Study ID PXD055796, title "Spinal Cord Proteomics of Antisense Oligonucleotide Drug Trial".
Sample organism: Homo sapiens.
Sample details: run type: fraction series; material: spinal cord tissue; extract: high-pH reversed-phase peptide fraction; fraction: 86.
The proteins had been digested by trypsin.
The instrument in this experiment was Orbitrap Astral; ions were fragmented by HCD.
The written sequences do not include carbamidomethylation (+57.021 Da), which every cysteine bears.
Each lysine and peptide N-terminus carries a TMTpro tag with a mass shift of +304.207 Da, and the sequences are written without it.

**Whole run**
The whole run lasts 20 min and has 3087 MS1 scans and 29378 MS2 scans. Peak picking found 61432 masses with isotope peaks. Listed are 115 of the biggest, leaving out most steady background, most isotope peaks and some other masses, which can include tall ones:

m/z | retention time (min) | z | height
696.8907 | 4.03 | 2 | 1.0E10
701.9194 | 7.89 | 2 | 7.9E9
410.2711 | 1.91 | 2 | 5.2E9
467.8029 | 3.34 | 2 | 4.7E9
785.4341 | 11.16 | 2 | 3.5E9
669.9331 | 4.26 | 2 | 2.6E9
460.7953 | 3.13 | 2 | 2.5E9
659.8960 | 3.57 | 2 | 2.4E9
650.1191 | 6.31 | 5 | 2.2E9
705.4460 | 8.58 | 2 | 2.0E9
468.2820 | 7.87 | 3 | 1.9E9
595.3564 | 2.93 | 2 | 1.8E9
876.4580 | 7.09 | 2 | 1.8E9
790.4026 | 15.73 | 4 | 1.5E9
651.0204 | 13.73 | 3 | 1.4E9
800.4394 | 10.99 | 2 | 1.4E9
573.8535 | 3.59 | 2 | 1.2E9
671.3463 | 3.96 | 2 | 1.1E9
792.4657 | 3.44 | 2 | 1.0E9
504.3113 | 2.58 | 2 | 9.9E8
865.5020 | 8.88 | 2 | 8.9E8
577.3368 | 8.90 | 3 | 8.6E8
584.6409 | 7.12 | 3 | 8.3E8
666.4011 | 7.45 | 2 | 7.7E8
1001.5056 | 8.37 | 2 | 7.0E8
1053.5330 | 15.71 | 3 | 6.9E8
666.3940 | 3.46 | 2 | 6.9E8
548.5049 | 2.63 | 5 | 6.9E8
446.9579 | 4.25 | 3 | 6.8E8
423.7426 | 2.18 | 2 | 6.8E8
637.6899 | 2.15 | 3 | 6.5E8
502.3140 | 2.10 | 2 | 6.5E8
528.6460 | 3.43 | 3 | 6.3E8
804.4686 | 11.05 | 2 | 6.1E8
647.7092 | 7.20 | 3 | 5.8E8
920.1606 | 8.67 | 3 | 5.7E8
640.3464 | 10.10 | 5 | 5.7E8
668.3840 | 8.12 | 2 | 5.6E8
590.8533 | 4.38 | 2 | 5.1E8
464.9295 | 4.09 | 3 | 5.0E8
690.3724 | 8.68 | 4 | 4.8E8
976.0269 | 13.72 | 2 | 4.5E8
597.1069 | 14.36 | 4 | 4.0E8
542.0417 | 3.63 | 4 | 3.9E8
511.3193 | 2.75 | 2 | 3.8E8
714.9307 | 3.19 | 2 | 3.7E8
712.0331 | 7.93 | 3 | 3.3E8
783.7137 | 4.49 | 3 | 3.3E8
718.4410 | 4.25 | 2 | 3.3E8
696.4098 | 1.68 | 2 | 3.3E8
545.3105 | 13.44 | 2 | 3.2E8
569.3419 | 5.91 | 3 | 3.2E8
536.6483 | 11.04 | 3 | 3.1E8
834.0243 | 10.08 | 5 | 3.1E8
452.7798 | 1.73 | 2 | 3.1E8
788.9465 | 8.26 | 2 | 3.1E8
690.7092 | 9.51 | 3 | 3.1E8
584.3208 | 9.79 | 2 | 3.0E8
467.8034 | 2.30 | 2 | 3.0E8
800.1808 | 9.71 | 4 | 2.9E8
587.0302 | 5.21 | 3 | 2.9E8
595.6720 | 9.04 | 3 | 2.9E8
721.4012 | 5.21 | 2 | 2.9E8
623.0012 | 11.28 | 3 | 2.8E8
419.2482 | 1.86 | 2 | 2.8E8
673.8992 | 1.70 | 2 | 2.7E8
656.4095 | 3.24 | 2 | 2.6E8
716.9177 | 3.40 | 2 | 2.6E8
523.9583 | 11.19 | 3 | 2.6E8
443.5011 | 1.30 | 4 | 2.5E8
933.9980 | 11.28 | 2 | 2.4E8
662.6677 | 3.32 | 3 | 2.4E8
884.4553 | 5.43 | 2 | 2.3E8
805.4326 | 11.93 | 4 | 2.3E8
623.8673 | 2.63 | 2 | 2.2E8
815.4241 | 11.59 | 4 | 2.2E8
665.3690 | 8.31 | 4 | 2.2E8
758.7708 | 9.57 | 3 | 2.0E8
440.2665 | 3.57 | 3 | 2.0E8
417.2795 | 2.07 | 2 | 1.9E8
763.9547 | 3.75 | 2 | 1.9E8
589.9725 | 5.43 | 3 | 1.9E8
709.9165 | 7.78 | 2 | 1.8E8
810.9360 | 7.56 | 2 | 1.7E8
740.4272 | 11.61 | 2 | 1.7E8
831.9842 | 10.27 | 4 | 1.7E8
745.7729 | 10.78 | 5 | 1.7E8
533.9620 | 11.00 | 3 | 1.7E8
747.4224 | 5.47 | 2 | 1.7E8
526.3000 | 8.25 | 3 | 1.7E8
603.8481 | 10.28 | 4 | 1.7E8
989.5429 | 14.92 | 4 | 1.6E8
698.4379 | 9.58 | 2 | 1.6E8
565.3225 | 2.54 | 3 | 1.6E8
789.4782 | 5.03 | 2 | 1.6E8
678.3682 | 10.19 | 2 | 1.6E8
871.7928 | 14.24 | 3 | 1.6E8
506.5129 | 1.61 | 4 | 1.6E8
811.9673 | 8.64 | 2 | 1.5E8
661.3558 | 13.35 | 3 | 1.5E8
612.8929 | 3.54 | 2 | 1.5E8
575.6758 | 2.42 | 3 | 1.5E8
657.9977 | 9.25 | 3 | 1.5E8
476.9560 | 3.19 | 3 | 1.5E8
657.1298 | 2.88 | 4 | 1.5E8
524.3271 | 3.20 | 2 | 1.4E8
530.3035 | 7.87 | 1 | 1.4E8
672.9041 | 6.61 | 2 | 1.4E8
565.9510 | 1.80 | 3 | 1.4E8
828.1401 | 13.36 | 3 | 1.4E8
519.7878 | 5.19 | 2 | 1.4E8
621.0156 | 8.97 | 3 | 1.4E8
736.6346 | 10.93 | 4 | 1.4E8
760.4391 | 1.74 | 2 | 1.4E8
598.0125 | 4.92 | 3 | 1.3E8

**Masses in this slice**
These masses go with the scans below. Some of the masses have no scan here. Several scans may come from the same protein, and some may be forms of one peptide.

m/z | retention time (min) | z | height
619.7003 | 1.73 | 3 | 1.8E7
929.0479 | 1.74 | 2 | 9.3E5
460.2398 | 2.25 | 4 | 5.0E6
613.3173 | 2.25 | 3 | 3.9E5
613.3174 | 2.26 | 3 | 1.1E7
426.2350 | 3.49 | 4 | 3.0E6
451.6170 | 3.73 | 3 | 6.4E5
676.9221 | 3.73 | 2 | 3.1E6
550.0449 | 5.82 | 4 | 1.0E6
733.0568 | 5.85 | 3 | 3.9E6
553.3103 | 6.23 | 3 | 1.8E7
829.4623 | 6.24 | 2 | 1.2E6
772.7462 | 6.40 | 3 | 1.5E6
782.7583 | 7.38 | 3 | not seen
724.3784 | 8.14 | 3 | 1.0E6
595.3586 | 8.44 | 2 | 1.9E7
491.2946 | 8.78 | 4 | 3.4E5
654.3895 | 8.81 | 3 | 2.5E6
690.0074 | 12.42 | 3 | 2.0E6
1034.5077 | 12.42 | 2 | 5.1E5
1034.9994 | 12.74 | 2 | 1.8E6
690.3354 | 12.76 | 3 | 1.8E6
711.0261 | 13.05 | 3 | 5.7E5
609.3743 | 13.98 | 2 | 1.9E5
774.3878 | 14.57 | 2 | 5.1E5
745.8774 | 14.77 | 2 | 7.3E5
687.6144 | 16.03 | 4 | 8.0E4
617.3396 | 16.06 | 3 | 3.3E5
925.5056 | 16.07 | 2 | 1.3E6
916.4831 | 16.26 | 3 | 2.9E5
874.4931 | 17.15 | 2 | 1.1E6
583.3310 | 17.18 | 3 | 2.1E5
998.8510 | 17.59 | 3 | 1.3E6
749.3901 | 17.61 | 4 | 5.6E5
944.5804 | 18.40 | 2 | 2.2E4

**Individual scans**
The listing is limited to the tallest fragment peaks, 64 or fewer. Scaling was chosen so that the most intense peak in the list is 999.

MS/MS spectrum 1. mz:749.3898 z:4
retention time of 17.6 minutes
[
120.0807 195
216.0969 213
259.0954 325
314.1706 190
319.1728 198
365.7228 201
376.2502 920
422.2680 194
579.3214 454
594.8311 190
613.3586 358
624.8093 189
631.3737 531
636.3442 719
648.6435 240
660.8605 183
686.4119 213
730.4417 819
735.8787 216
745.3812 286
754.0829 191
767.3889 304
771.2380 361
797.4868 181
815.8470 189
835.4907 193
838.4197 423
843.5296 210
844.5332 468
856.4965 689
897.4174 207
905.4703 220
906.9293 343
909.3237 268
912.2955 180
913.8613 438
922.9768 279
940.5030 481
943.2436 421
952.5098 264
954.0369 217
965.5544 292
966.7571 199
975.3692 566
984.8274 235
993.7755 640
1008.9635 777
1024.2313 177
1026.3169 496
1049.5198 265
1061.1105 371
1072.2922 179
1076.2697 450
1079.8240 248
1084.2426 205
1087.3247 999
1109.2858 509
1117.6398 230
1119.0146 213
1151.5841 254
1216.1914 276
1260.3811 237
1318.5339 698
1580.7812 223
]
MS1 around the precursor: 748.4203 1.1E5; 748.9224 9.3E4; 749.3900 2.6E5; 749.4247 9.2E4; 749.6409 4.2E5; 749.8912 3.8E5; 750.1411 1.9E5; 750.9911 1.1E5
Ranking:
- APGTVLSQEEVEGELAELAMGFLGSR | probable, 90%
Peak assignments: 376.2502 (b_1+); 730.4417 (b_5+); 636.3442 (y_6+); 631.3737 (b_4+); 579.3214 (y_5+); 838.4197 (y_8+); 613.3586 (b_4-H2O+); 767.3889 (y_7+); 1151.5841 (y_11+); 843.5296 (b_6+); 319.1728 (y_3+); 120.0807 (imm(F)); 314.1706 (internal ELA)

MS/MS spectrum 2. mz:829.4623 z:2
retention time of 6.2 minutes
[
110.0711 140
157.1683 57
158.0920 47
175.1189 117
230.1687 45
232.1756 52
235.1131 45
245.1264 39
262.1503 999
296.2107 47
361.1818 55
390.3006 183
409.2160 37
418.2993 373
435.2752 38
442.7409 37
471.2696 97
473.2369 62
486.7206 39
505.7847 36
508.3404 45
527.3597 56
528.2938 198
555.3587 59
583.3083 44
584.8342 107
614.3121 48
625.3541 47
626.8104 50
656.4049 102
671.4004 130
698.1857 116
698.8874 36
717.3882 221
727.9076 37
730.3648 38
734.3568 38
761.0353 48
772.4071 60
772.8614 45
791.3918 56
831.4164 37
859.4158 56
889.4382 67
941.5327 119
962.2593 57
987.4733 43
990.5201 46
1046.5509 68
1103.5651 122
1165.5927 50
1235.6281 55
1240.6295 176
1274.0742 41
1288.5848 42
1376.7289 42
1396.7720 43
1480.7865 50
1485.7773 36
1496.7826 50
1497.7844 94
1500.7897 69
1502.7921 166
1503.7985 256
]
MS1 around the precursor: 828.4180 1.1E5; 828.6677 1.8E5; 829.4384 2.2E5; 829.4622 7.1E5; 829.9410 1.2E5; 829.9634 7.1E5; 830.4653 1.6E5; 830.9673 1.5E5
Ranking:
- LHTLGDNLLDSR | confident, 99%
Peak assignments: 262.1503 (y_2+); 418.2993 (b_1+); 717.3882 (y_6+); 528.2938 (b_7++); 390.3006 (a_1+); 1240.6295 (y_11+); 110.0711 (imm(H)); 1103.5651 (y_10+); 941.5327 (b_6+); 175.1189 (y_1+); 584.8342 (b_8++); 656.4049 (b_3+); 471.2696 (b_6++); 889.4382 (y_8+); 473.2369 (y_4-NH3+); 555.3587 (b_2+); 527.3597 (a_2+); 158.0920 (y_1-NH3+); 1396.7720 (b_10+); 245.1264 (y_2-NH3+); 409.2160 (internal HTLG); 698.8874 (b_10++)

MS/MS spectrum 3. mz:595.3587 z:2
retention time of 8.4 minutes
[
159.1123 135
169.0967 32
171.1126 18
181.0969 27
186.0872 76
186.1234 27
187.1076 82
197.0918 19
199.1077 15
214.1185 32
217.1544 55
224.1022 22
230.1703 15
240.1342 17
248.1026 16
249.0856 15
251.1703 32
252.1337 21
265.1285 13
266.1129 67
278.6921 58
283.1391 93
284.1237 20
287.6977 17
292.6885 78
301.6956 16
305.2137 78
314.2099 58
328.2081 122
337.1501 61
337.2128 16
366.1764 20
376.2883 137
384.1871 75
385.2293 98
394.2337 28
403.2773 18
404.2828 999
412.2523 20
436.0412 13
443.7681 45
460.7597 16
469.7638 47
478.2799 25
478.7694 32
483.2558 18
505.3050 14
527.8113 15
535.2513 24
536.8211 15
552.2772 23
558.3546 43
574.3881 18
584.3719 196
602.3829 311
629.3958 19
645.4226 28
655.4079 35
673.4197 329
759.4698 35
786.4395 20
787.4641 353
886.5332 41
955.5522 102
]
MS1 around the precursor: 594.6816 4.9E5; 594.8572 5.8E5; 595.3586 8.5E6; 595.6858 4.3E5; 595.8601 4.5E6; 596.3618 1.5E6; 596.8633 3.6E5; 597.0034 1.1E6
Ranking:
- VPTANVSVV | confident, 99%
Peak assignments: 404.2828 (b_1+); 787.4641 (b_5+); 673.4197 (b_4+); 602.3829 (b_3+); 584.3719 (b_3-H2O+); 376.2883 (a_1+); 159.1123 (internal VS-CO); 955.5522 (b_7-H2O+); 187.1076 (internal VS); 305.2137 (cleaved tag); 186.0872 (internal AN); 384.1871 (internal PTAN); 217.1544 (y_2+); 886.5332 (b_6+); 759.4698 (a_5+); 655.4079 (b_4-H2O+); 169.0967 (internal VS-H2O); 214.1185 (internal NV); 645.4226 (a_4+); 186.1234 (internal NV-CO); 181.0969 (internal PT-H2O); 786.4395 (y_8+); 483.2558 (internal PTANV); 574.3881 (a_3+); 171.1126 (internal PT-CO); 199.1077 (internal PT)

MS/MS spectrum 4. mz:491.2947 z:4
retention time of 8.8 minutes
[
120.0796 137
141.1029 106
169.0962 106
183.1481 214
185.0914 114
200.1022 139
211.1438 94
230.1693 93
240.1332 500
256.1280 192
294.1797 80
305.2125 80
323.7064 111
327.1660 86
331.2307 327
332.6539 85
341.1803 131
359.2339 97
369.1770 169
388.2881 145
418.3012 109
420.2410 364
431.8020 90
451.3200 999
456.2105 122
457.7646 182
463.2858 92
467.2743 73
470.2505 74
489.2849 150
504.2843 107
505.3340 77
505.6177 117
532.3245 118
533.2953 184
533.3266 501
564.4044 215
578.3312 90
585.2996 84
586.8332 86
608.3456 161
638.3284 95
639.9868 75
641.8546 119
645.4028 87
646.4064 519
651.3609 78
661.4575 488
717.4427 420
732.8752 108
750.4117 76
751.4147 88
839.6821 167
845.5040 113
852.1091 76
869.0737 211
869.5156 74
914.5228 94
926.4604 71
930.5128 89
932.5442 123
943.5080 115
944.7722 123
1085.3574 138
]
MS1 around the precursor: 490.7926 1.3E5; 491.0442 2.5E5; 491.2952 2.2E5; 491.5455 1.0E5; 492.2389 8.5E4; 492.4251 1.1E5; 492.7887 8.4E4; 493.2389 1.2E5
Ranking:
- DILAQSPAAEPLK isolated at M+1 | confident, 99%
Peak assignments: 451.3200 (y_1+); 646.4064 (b_3+); 533.3266 (b_2+); 240.1332 (internal PAA); 661.4575 (y_3+); 717.4427 (b_4+); 420.2410 (b_1+); 331.2307 (y_3++); 564.4044 (y_2+); 183.1481 (internal PL-CO); 256.1280 (internal SPA); 369.1770 (internal PAAE); 200.1022 (internal AQ); 932.5442 (b_6+); 185.0914 (internal SP); 845.5040 (b_5+); 141.1029 (internal PA-CO); 169.0962 (internal PA); 211.1438 (internal PL); 914.5228 (b_6-H2O+); 327.1660 (internal SPAA); 305.2125 (cleaved tag); 505.3340 (a_2+)

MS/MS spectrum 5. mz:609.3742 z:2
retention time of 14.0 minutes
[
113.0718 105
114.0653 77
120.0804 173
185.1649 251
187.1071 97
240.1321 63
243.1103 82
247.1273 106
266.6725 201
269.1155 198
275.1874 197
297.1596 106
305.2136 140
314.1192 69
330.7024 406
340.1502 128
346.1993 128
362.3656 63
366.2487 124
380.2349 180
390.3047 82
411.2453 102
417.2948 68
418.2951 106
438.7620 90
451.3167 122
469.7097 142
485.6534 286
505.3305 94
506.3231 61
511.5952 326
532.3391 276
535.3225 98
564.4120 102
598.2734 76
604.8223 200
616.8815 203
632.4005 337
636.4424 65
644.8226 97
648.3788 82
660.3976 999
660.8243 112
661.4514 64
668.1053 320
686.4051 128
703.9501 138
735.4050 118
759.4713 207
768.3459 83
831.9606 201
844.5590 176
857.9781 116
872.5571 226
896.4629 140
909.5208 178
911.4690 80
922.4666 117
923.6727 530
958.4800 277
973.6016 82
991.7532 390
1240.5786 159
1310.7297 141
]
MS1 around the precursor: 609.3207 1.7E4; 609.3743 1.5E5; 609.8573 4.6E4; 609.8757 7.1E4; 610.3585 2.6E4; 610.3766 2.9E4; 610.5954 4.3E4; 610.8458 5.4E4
Ranking:
- LNQVLVDI | confident, 98%
Peak assignments: 660.3976 (b_3+); 632.4005 (a_3+); 532.3391 (b_2+); 872.5571 (b_5+); 759.4713 (b_4+); 844.5590 (a_5+); 305.2136 (cleaved tag); 686.4051 (y_6+); 346.1993 (y_3+); 247.1273 (y_2+); 418.2951 (b_1+); 390.3047 (a_1+)

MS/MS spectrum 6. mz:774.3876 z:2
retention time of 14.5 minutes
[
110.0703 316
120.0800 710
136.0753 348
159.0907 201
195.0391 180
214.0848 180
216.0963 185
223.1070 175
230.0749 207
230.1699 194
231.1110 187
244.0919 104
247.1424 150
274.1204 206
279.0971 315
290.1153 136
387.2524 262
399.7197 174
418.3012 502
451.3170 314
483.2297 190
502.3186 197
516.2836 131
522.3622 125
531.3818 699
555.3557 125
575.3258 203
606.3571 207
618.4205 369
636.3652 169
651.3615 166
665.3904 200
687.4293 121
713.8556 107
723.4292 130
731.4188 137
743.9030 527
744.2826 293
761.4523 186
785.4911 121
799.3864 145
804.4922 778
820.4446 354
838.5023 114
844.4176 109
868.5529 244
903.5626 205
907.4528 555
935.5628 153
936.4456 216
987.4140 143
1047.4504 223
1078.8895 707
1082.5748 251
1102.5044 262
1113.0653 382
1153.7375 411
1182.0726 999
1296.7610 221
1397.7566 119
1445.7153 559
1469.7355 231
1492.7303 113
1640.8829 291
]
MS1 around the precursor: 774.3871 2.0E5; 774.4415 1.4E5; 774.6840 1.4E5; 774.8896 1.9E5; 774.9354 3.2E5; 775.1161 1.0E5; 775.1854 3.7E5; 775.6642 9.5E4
Ranking:
- LISWYDNEFG | confident, 98%
Peak assignments: 804.4922 (b_4+); 120.0800 (imm(F)); 531.3818 (b_2+); 418.3012 (b_1+); 618.4205 (b_3+); 136.0753 (imm(Y)); 744.2826 (y_6+); 1082.5748 (b_6+); 159.0907 (imm(W)); 223.1070 (y_2+)

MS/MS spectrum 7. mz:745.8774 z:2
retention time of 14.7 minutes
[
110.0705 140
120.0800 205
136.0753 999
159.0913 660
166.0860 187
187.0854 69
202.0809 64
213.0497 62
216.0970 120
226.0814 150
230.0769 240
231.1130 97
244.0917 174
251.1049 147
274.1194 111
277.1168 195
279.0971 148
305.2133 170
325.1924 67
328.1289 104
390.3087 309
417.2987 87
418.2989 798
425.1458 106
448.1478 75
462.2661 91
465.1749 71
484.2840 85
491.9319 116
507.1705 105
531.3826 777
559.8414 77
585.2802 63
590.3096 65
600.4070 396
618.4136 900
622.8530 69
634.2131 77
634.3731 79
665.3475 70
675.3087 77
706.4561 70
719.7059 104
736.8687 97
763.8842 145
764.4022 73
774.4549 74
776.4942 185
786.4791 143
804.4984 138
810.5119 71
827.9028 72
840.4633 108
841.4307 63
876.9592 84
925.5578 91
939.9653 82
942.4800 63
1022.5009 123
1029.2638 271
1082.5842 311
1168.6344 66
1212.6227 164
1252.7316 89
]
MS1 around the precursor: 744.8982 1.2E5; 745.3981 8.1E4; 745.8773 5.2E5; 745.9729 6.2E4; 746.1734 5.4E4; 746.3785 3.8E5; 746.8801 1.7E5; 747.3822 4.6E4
Relative to scan 6, this peptide measures about 57.02 Da lighter. Recurring here: that scan's b_1+, b_2+, b_3+, b_4+ and b_6+. Moved by the same mass: that scan's y_2+ to 166.0860 (y_1+ here).
Ranking:
- LISWYDNEF | confident, 99%
Peak assignments: 136.0753 (imm(Y)); 618.4136 (b_3+); 418.2989 (b_1+); 531.3826 (b_2+); 159.0913 (imm(W)); 600.4070 (b_3-H2O+); 1082.5842 (b_6+); 230.0769 (internal DN); 120.0800 (imm(F)); 277.1168 (y_2-H2O+); 166.0860 (y_1+); 776.4942 (a_4+); 244.0917 (internal NE); 305.2133 (cleaved tag); 226.0814 (internal NE-H2O); 279.0971 (internal YD); 251.1049 (internal YD-CO); 786.4791 (b_4-H2O+); 804.4984 (b_4+); 216.0970 (internal NE-CO); 274.1194 (internal SW); 507.1705 (y_4-NH3+); 736.8687 (prec-H2O++); 465.1749 (internal WYD); 202.0809 (internal DN-CO)

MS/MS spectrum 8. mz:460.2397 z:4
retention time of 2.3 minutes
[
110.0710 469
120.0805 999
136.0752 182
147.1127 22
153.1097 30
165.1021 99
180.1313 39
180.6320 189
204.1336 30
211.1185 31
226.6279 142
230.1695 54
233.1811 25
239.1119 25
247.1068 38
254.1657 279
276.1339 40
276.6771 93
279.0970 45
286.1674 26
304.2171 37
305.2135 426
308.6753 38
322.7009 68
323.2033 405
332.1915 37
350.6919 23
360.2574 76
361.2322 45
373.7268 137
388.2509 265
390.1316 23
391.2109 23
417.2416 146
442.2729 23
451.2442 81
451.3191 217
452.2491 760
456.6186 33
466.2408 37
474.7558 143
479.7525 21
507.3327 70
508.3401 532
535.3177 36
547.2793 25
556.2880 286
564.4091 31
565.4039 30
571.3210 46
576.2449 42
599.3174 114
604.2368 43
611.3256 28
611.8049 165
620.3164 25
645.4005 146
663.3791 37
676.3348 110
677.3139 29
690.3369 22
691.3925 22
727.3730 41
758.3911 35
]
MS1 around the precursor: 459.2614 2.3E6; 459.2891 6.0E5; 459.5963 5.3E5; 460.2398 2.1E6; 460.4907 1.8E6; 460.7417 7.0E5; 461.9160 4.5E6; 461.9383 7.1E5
Ranking:
- M(+15.99)FQYDSTHGK | confident, 99%
Peak assignments: 120.0805 (imm(F)); 452.2491 (b_1+); 508.3401 (y_2+); 110.0710 (imm(H)); 305.2135 (cleaved tag); 323.2033 (y_3++); 556.2880 (y_7++); 451.3191 (y_1+); 136.0752 (imm(Y)); 611.8049 (y_8-NH3++); 645.4005 (y_3+); 417.2416 (y_5++); 474.7558 (y_6++); 373.7268 (y_4++); 599.3174 (b_2+); 571.3210 (a_2+); 279.0970 (internal YD); 727.3730 (b_3+); 276.1339 (internal FQ); 663.3791 (b_3-CH4SO+); 466.2408 (y_6-NH3++); 535.3177 (b_2-CH4SO+); 211.1185 (internal TH-CO); 547.2793 (y_7-H2O++); 239.1119 (internal TH); 620.3164 (y_8++)

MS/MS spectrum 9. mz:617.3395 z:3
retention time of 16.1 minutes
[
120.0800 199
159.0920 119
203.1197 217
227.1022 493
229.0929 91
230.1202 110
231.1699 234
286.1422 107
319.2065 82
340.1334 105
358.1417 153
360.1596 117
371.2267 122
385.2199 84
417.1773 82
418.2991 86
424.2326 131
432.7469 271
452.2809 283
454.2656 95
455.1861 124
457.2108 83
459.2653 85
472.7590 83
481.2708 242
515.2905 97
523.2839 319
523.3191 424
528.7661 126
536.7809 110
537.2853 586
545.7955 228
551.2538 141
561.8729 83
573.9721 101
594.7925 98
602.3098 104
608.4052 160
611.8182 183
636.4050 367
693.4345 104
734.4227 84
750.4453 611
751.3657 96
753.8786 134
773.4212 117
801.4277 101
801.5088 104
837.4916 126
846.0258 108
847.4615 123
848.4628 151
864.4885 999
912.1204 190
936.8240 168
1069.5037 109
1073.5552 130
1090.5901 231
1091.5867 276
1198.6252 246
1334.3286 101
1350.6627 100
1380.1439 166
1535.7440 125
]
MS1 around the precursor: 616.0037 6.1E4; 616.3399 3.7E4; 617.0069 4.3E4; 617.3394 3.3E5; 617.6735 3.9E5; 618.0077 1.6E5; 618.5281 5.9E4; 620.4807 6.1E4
Ranking:
- FALNNPEMVEGLVL | confident, 99%
Peak assignments: 864.4885 (b_5+); 750.4453 (b_4+); 523.3191 (b_2+); 636.4050 (b_3+); 452.2809 (b_1+); 1091.5867 (b_7+ iso1); 231.1699 (y_2+); 1090.5901 (b_7+); 120.0800 (imm(F)); 608.4052 (a_3+); 358.1417 (internal PEM); 1073.5552 (b_7-NH3+); 455.1861 (internal NNPE); 847.4615 (b_5-NH3+); 360.1596 (internal EMV); 340.1334 (internal PEM-H2O); 457.2108 (internal PEMV); 417.1773 (internal MVEG)

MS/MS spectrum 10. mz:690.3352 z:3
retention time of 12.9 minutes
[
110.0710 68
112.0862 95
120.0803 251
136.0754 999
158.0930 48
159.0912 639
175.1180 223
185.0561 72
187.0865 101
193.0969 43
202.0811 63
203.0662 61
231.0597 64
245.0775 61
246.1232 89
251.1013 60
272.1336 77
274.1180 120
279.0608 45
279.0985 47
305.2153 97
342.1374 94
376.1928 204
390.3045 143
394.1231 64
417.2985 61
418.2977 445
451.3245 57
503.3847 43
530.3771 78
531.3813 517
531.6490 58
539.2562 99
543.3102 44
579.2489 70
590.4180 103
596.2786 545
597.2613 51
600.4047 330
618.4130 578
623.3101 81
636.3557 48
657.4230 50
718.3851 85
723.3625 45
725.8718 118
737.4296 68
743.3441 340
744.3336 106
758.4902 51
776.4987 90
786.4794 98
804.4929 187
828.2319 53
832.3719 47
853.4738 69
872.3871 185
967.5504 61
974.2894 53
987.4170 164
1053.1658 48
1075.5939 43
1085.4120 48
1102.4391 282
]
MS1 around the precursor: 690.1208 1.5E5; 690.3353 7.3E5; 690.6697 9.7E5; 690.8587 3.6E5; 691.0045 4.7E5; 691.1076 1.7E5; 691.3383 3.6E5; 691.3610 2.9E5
Relative to scan 6, the neutral mass is about 521.22 Da heavier. The peaks in common include scan 6's b_1+, b_2+, b_3+ and b_4+.
Ranking:
- LISWYDN(+0.98)EFGYSNR | confident, 99%
Peak assignments: 136.0754 (imm(Y)); 159.0912 (imm(W)); 618.4130 (b_3+); 596.2786 (y_5+); 531.3813 (b_2+); 418.2977 (b_1+); 743.3441 (y_6+); 600.4047 (b_3-H2O+); 1102.4391 (y_9+); 120.0803 (imm(F)); 175.1180 (y_1+); 376.1928 (y_3+); 804.4929 (b_4+); 872.3871 (y_7+); 987.4170 (y_8+); 390.3045 (a_1+); 274.1180 (internal SW); 590.4180 (a_3+); 539.2562 (y_4+); 786.4794 (b_4-H2O+); 305.2153 (cleaved tag); 112.0862 (imm(R-NH3)); 776.4987 (a_4+); 246.1232 (internal SW-CO); 272.1336 (y_2-NH3+); 579.2489 (y_5-NH3+); 394.1231 (internal YDN(+0.98)); 231.0597 (internal DN(+0.98)); 202.0811 (internal SN); 203.0662 (internal DN(+0.98)-CO); 245.0775 (internal N(+0.98)E); 967.5504 (b_5+); 251.1013 (internal YS); 158.0930 (y_1-NH3+); 1085.4120 (y_9-NH3+); 279.0985 (internal YD); 503.3847 (a_2+)

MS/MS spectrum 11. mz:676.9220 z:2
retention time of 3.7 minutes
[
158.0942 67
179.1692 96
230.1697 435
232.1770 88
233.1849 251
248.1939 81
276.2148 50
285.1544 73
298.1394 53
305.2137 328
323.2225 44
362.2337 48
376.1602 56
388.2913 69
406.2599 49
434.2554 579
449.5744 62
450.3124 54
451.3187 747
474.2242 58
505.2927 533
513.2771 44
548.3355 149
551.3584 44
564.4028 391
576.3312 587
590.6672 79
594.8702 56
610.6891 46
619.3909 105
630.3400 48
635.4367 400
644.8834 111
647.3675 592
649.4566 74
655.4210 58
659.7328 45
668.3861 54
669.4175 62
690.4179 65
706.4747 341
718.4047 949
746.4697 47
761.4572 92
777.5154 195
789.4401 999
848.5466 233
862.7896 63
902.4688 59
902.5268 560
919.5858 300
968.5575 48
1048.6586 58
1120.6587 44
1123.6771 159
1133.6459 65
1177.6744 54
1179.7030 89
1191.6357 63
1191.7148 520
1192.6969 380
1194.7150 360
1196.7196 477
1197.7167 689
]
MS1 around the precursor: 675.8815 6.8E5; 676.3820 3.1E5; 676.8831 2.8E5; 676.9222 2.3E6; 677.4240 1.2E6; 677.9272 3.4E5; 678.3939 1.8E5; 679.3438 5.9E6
Ranking:
- EAAAAALK | confident, 99%
Peak assignments: 789.4401 (b_6+); 718.4047 (b_5+); 451.3187 (y_1+); 647.3675 (b_4+); 576.3312 (b_3+); 434.2554 (b_1+); 902.5268 (b_7+); 505.2927 (b_2+); 635.4367 (y_3+); 564.4028 (y_2+); 706.4747 (y_4+); 305.2137 (cleaved tag); 919.5858 (y_7+); 848.5466 (y_6+); 777.5154 (y_5+); 548.3355 (a_3+); 285.1544 (internal AAAA); 406.2599 (a_1+)

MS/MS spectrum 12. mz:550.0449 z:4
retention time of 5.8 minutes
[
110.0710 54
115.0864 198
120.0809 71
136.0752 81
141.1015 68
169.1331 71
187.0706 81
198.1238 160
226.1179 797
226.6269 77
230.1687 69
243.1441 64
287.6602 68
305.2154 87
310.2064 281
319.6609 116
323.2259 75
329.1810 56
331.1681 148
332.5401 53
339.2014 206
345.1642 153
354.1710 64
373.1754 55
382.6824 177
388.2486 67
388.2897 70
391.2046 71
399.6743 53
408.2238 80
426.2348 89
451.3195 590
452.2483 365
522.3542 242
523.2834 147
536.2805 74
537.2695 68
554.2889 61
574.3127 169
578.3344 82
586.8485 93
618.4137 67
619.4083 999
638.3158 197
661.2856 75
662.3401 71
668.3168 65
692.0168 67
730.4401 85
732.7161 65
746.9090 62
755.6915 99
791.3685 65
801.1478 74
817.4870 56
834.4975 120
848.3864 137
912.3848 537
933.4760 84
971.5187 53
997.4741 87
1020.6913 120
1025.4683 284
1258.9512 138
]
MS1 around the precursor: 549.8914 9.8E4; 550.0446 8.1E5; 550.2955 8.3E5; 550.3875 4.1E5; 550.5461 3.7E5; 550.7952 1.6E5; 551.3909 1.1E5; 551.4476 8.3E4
Ranking:
- M(+15.99)ADCGGLPQISQPAK | confident, 99%
Peak assignments: 619.4083 (y_3+); 226.1179 (internal PQ); 451.3195 (y_1+); 912.3848 (b_6+); 452.2483 (b_1+); 1025.4683 (b_7+); 310.2064 (y_3++); 522.3542 (y_2+); 339.2014 (internal LPQ); 638.3158 (b_3+); 574.3127 (b_3-CH4SO+); 198.1238 (internal PQ-CO); 523.2834 (b_2+); 848.3864 (b_6-CH4SO+); 834.4975 (y_5+); 586.8485 (y_8++); 426.2348 (internal PQIS); 305.2154 (cleaved tag); 997.4741 (a_7+); 730.4401 (y_4-NH3+); 578.3344 (y_8-NH3++); 187.0706 (internal AD); 791.3685 (b_5-CH4SO+); 554.2889 (internal PQISQ); 329.1810 (internal QIS)

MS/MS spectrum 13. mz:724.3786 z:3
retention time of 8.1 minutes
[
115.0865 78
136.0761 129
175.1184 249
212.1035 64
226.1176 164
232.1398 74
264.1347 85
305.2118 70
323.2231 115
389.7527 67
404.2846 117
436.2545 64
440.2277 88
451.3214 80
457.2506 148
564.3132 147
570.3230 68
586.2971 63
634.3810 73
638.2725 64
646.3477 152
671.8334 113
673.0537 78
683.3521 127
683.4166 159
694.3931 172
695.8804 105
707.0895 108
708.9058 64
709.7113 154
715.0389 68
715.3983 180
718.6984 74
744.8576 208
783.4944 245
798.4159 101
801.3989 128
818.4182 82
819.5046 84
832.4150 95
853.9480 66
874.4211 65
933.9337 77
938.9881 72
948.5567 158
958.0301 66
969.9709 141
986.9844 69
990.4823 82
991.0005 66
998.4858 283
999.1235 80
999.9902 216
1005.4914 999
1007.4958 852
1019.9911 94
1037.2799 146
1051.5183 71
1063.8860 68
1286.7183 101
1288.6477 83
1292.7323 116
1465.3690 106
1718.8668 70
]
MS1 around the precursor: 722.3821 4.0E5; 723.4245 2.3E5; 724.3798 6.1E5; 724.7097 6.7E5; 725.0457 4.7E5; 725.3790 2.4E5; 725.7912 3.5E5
Ranking: unassigned

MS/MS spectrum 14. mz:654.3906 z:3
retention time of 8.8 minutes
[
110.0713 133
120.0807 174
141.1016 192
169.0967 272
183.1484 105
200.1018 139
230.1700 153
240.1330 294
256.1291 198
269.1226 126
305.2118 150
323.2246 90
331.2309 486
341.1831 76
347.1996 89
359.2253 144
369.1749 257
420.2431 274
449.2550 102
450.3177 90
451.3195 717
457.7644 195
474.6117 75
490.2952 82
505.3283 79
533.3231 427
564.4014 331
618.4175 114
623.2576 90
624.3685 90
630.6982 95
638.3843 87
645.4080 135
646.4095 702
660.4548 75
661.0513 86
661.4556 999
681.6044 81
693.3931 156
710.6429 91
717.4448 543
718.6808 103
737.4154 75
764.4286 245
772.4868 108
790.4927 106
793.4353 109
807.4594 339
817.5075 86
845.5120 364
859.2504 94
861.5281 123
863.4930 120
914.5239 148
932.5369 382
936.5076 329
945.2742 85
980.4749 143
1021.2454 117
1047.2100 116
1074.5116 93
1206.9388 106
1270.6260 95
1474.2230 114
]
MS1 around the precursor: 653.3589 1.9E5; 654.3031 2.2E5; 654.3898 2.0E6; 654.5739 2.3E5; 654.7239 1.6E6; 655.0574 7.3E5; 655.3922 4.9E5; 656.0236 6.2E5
Ranking:
- DILAQSPAAEPLK | confident, 99%
Peak assignments: 661.4556 (y_3+); 451.3195 (y_1+); 646.4095 (b_3+); 717.4448 (b_4+); 331.2309 (y_3++); 533.3231 (b_2+); 932.5369 (b_6+); 845.5120 (b_5+); 564.4014 (y_2+); 240.1330 (internal PAA); 420.2431 (b_1+); 169.0967 (internal PA); 369.1749 (internal PAAE); 256.1291 (internal SPA); 141.1016 (internal PA-CO); 305.2118 (cleaved tag); 914.5239 (b_6-H2O+); 200.1018 (internal AQ); 861.5281 (y_5+); 618.4175 (a_3+); 772.4868 (y_4-H2O+); 790.4927 (y_4+); 817.5075 (a_5+); 505.3283 (a_2+)

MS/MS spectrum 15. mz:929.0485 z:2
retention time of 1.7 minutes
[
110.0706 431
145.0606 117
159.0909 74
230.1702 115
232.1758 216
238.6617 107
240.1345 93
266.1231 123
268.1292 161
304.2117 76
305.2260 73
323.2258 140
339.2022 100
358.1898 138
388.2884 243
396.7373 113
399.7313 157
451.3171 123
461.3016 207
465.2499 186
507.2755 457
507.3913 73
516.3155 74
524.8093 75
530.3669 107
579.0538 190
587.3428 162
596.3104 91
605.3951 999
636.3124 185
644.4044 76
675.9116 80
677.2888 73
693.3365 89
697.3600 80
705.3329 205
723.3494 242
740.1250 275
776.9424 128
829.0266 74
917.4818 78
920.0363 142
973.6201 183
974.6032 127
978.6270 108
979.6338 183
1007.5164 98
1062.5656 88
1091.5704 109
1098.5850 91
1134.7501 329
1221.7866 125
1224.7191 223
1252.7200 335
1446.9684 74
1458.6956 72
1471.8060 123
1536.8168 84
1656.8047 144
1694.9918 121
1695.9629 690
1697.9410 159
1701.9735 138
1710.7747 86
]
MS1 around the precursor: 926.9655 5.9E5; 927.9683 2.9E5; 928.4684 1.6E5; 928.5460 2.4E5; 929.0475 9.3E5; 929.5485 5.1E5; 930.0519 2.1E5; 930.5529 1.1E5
Ranking:
- SDESPKPGK | confident, 99%
Peak assignments: 605.3951 (y_3+); 507.2755 (b_2+); 1252.7200 (b_6+); 1134.7501 (y_5+); 723.3494 (b_4+); 705.3329 (b_4-H2O+); 636.3124 (b_3+); 920.0363 (prec-H2O++); 1221.7866 (y_6+); 451.3171 (y_1+); 675.9116 (y_7++)

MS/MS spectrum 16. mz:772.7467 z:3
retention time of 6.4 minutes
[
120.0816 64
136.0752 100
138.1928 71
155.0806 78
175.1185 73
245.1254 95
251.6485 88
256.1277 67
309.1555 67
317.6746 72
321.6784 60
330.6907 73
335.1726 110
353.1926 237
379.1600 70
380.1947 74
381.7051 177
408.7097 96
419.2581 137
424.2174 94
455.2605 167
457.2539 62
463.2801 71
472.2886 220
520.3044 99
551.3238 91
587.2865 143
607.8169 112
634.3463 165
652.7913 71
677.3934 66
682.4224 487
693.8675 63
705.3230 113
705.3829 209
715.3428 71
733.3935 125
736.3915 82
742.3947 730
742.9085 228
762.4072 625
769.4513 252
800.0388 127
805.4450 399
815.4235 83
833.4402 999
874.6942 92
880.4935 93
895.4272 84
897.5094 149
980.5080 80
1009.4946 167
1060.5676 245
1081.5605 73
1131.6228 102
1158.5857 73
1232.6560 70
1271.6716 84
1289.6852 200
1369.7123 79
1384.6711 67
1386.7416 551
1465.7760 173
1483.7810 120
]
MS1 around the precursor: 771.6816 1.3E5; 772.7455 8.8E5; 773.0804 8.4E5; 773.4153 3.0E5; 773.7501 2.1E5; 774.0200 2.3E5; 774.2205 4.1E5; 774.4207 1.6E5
Ranking:
- NTNAGAPPGTAYQSPLPLSR | confident, 99%
Peak assignments: 833.4402 (b_6+); 742.3947 (y_14++); 762.4072 (b_5+); 1386.7416 (y_13+); 682.4224 (y_6+); 805.4450 (a_6+); 769.4513 (y_7+); 1060.5676 (y_9+); 472.2886 (y_4+); 705.3829 (b_4+); 1289.6852 (y_12+); 1465.7760 (y_14-H2O+); 455.2605 (y_4-NH3+); 634.3463 (b_3+); 897.5094 (y_8+); 419.2581 (b_1+); 733.3935 (y_14-H2O++); 1483.7810 (y_14+); 1131.6228 (y_10+); 136.0752 (imm(Y)); 520.3044 (b_2+); 245.1254 (y_2-NH3+); 424.2174 (internal PPGTA); 880.4935 (y_8-NH3+); 1271.6716 (y_12-H2O+); 815.4235 (b_6-H2O+); 1369.7123 (y_13-NH3+); 155.0806 (internal PG); 175.1185 (y_1+); 1232.6560 (y_11+); 379.1600 (internal YQS); 256.1277 (internal PGT); 693.8675 (y_13++)

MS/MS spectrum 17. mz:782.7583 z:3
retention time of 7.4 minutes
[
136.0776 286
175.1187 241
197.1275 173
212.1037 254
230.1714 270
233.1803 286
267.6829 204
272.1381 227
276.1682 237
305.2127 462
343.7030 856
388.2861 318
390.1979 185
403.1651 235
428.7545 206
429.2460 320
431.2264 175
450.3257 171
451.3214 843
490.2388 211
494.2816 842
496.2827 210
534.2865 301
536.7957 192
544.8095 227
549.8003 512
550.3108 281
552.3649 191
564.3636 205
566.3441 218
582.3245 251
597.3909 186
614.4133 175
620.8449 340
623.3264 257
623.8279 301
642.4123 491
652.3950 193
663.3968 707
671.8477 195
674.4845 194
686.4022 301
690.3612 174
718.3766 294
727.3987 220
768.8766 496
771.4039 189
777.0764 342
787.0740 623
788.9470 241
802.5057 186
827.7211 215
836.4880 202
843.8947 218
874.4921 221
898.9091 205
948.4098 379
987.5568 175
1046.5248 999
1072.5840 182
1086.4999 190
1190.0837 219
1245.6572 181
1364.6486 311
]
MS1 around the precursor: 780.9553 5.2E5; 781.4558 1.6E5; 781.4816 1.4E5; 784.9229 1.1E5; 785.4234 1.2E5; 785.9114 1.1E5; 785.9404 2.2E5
Ranking:
- LMHLTSEELNPNPDK | confident, 99%
Peak assignments: 343.7030 (b_3++); 451.3214 (y_1+); 494.2816 (b_6++); 663.3968 (y_3+); 549.8003 (b_7-H2O++); 305.2127 (cleaved tag); 777.0764 (prec-NH3+++); 429.2460 (y_5-NH3++); 686.4022 (b_3+); 623.8279 (b_8++ iso1); 623.3264 (b_8++); 874.4921 (y_5+); 566.3441 (y_2+); 671.8477 (y_9-NH3++); 1245.6572 (b_8+); 987.5568 (b_6+)

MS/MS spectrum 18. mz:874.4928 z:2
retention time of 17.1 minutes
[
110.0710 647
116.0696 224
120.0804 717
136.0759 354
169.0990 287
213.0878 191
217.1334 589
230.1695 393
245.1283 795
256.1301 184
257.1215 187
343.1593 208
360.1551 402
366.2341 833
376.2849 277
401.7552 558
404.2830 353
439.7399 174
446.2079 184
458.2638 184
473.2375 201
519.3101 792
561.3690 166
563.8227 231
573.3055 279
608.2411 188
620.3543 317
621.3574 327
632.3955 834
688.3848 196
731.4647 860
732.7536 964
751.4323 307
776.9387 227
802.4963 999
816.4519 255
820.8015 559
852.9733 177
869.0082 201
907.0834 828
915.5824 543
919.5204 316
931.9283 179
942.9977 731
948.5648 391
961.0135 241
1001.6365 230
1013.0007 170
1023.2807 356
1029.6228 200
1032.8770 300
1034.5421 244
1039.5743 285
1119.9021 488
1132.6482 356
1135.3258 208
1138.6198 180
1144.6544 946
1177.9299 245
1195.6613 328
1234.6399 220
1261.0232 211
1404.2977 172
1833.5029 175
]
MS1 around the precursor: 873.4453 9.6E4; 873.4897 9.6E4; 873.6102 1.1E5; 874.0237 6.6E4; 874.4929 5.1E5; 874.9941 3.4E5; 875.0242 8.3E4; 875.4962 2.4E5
Ranking:
- VDIVAINDPFIDL | confident, 99%
Peak assignments: 802.4963 (b_5+); 1144.6544 (b_8+); 731.4647 (b_4+); 632.3955 (b_3+); 519.3101 (b_2+); 120.0804 (imm(F)); 915.5824 (b_6+); 360.1551 (internal DPF); 404.2830 (b_1+); 376.2849 (a_1+); 1001.6365 (a_7+); 343.1593 (internal IND); 473.2375 (internal DPFI); 1029.6228 (b_7+)

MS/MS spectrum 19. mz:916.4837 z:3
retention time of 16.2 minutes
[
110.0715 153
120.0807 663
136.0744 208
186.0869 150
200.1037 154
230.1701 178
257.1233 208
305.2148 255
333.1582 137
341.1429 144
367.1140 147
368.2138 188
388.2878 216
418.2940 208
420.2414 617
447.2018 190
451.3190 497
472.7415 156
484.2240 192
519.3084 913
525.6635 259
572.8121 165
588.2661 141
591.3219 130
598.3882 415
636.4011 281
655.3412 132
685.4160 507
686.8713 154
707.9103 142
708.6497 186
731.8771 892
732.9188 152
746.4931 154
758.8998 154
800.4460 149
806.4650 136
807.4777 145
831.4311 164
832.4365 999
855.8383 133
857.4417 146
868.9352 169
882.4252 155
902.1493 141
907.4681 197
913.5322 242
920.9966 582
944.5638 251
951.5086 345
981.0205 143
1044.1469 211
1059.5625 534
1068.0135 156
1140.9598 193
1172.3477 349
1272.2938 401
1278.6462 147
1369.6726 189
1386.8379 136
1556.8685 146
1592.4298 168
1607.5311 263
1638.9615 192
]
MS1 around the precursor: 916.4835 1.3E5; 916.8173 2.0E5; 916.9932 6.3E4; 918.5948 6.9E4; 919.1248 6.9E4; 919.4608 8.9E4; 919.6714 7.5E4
Ranking:
- N(+0.98)VPTDINFANAVSDALDSFK | probable, 90%
Peak assignments: 832.4365 (b_5+); 519.3084 (b_2+); 120.0807 (imm(F)); 420.2414 (b_1+); 1059.5625 (b_7+); 685.4160 (y_3+); 451.3190 (y_1+); 598.3882 (y_2+); 305.2148 (cleaved tag); 913.5322 (y_5+); 257.1233 (internal ANA); 800.4460 (y_4+); 333.1582 (internal NFA)

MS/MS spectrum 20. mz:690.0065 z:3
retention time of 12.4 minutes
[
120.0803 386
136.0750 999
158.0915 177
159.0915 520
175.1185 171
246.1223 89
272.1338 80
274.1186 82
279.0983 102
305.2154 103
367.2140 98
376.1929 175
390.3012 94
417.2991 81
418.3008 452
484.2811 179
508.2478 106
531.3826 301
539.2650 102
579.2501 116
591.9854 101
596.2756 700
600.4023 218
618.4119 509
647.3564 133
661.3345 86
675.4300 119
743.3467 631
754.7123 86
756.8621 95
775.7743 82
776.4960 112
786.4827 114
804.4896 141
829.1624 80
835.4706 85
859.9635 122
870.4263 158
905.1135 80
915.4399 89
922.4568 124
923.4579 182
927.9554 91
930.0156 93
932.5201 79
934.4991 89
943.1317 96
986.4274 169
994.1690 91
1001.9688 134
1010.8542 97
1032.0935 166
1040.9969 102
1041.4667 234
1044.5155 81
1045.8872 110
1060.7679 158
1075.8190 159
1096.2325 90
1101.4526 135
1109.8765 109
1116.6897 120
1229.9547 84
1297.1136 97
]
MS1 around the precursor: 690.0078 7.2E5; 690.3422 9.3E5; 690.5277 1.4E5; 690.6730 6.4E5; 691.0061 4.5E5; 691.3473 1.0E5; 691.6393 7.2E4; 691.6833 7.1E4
Relative to scan 10, this peptide measures about 0.99 Da lighter. Shared peaks include scan 10's b_2+, b_3+, b_4+, y_1+, y_3+, y_4+, y_5+ and y_6+. Moved by the same mass: scan 10's y_8+ to 986.4274, y_9+ to 1101.4526.
Ranking:
- LISWYDNEFGYSNR | confident, 99%
Peak assignments: 136.0750 (imm(Y)); 596.2756 (y_5+); 743.3467 (y_6+); 159.0915 (imm(W)); 618.4119 (b_3+); 418.3008 (b_1+); 120.0803 (imm(F)); 531.3826 (b_2+); 600.4023 (b_3-H2O+); 158.0915 (y_1-NH3+); 376.1929 (y_3+); 175.1185 (y_1+); 986.4274 (y_8+); 804.4896 (b_4+); 1101.4526 (y_9+); 579.2501 (y_5-NH3+); 786.4827 (b_4-H2O+); 776.4960 (a_4+); 305.2154 (cleaved tag); 279.0983 (internal YD); 539.2650 (y_4+); 390.3012 (a_1+); 246.1223 (internal SW-CO); 274.1186 (internal SW); 272.1338 (y_2-NH3+)

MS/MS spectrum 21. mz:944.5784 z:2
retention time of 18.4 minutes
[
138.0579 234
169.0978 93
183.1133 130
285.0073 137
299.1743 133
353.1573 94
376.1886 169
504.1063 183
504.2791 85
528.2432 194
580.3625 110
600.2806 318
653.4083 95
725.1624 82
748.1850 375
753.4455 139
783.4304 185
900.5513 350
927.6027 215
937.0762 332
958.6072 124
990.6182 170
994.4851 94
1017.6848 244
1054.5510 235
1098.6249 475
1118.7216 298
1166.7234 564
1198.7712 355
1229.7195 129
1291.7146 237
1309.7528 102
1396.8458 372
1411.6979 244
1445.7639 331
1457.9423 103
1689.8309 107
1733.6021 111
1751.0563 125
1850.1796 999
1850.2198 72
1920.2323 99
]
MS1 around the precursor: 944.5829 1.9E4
Ranking: not identified

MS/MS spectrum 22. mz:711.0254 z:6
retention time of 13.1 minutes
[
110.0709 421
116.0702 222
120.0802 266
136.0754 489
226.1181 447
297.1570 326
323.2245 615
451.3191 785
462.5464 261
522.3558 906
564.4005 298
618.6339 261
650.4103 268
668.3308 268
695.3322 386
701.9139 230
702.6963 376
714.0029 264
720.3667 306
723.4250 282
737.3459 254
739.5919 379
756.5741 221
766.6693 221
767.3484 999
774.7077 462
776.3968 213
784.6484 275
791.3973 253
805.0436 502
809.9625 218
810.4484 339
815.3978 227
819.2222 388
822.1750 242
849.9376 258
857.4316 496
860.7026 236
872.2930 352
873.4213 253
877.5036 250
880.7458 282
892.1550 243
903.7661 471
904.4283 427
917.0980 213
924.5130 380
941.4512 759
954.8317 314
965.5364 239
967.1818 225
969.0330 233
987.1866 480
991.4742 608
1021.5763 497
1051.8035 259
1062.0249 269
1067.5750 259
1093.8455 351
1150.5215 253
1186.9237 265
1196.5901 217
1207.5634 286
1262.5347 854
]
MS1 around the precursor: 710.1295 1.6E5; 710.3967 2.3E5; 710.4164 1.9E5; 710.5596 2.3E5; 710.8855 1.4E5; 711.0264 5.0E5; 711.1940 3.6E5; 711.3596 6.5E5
Ranking:
- AIVDCGFEHPSEVQHECIPQAILGMDVLCQAK isolated at M+1 | probable, 85%
Peak assignments: 767.3484 (b_17+++); 522.3558 (y_2+); 451.3191 (y_1+); 941.4512 (b_22+++); 805.0436 (b_18+++); 903.7661 (b_21+++); 110.0709 (imm(H)); 924.5130 (y_14++); 810.4484 (y_4+); 297.1570 (internal PQA); 650.4103 (y_3+); 120.0802 (imm(F)); 714.0029 (b_16+++); 1150.5215 (b_17++); 873.4213 (b_13++); 1196.5901 (b_8+)

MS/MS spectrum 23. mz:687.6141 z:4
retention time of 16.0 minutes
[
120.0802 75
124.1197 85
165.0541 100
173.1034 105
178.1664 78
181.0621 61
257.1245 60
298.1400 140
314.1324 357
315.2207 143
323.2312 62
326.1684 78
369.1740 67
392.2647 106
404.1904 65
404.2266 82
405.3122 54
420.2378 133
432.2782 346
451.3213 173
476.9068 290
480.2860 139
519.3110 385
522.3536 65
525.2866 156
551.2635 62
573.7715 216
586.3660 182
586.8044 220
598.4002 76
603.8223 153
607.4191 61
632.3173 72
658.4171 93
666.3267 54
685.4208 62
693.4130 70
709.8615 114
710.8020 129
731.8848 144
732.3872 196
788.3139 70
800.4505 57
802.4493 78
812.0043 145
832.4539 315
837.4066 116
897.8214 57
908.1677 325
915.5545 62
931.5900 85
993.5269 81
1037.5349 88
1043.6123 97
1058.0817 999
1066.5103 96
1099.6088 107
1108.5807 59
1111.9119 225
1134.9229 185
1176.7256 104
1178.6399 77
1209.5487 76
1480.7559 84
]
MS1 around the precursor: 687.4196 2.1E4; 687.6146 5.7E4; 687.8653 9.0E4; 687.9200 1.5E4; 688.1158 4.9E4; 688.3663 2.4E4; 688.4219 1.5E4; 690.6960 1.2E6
The same neutral mass as scan 19, at another charge and at about the same time. The peaks in common include that scan's b_1+, b_2+, y_1+, y_3+ and y_4+.
Ranking:
- N(+0.98)VPTDINFANAVSDALDSFK | probable, 90%
Peak assignments: 519.3110 (b_2+); 451.3213 (y_1+); 420.2378 (b_1+); 1099.6088 (y_7+); 120.0802 (imm(F)); 685.4208 (y_3+); 800.4505 (y_4+)

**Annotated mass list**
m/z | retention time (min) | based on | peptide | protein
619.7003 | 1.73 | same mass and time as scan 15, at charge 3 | SDESPKPGK | ANLN
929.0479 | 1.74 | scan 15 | SDESPKPGK | ANLN
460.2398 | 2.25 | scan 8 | M(+15.99)FQYDSTHGK | GAPDH
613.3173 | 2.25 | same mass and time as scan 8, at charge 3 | M(+15.99)FQYDSTHGK | GAPDH
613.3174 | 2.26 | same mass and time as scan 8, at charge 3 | M(+15.99)FQYDSTHGK | GAPDH
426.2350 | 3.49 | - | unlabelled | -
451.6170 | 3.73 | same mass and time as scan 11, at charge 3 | EAAAAALK | NQO1
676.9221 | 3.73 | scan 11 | EAAAAALK | NQO1
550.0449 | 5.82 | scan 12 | M(+15.99)ADCGGLPQISQPAK | NDRG1
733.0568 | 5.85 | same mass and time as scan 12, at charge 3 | M(+15.99)ADCGGLPQISQPAK | NDRG1
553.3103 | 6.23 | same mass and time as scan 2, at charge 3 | LHTLGDNLLDSR | LAMB1
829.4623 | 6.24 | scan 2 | LHTLGDNLLDSR | LAMB1
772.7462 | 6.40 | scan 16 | NTNAGAPPGTAYQSPLPLSR | OGDH
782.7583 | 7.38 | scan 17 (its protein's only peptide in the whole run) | LMHLTSEELNPNPDK | NUDCD1 (rests on one peptide)
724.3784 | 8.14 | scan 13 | unlabelled | -
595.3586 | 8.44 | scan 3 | VPTANVSVV | GAPDH
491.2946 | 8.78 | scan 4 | DILAQSPAAEPLK isolated at M+1 | LAMB1
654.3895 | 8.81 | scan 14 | DILAQSPAAEPLK | LAMB1
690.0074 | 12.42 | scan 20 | LISWYDNEFGYSNR | GAPDH
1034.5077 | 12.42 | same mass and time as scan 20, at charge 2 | LISWYDNEFGYSNR | GAPDH
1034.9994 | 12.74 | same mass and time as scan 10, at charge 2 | LISWYDN(+0.98)EFGYSNR | GAPDH
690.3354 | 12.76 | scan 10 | LISWYDN(+0.98)EFGYSNR | GAPDH
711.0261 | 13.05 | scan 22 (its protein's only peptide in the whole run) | AIVDCGFEHPSEVQHECIPQAILGMDVLCQAK isolated at M+1 | DDX39A (or a close relative) (rests on one peptide)
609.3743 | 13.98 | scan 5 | LNQVLVDI | ANLN
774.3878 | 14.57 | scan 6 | LISWYDNEFG | GAPDH
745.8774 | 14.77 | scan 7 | LISWYDNEF | GAPDH
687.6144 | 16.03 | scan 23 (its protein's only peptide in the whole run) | N(+0.98)VPTDINFANAVSDALDSFK | ENPP6 (rests on one peptide)
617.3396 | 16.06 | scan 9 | FALNNPEMVEGLVL | NDRG1
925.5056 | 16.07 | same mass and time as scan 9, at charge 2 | FALNNPEMVEGLVL | NDRG1
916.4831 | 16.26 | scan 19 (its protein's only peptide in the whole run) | N(+0.98)VPTDINFANAVSDALDSFK | ENPP6 (rests on one peptide)
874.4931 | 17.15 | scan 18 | VDIVAINDPFIDL | GAPDH
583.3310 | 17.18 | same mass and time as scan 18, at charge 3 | VDIVAINDPFIDL | GAPDH
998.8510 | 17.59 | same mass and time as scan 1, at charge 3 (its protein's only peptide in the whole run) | APGTVLSQEEVEGELAELAMGFLGSR | PPM1F (rests on one peptide)
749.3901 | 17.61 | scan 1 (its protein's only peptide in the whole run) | APGTVLSQEEVEGELAELAMGFLGSR | PPM1F (rests on one peptide)
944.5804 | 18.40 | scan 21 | unlabelled | -

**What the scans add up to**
- Scans 2, 4 and 14: 2 peptides of Laminin subunit beta-1 (LAMB1, P07942). These scans cover residues 240-251 and 1232-1244 of its 1786 residues.
- Scans 3, 6, 7, 8, 10, 18 and 20: 6 peptides of Glyceraldehyde-3-phosphate dehydrogenase (GAPDH, P04406). These scans cover residues 28-40, 46-55, 235-243 and 310-323 of its 335 residues.
- Scans 5 and 15: 2 peptides of Anillin (ANLN, Q9NQW6). These scans cover residues 639-647 and 1102-1109 of its 1124 residues.
- Scans 9 and 12: 2 peptides of Protein NDRG1 (NDRG1, Q92597). These scans cover residues 149-162 and 286-300 of its 394 residues.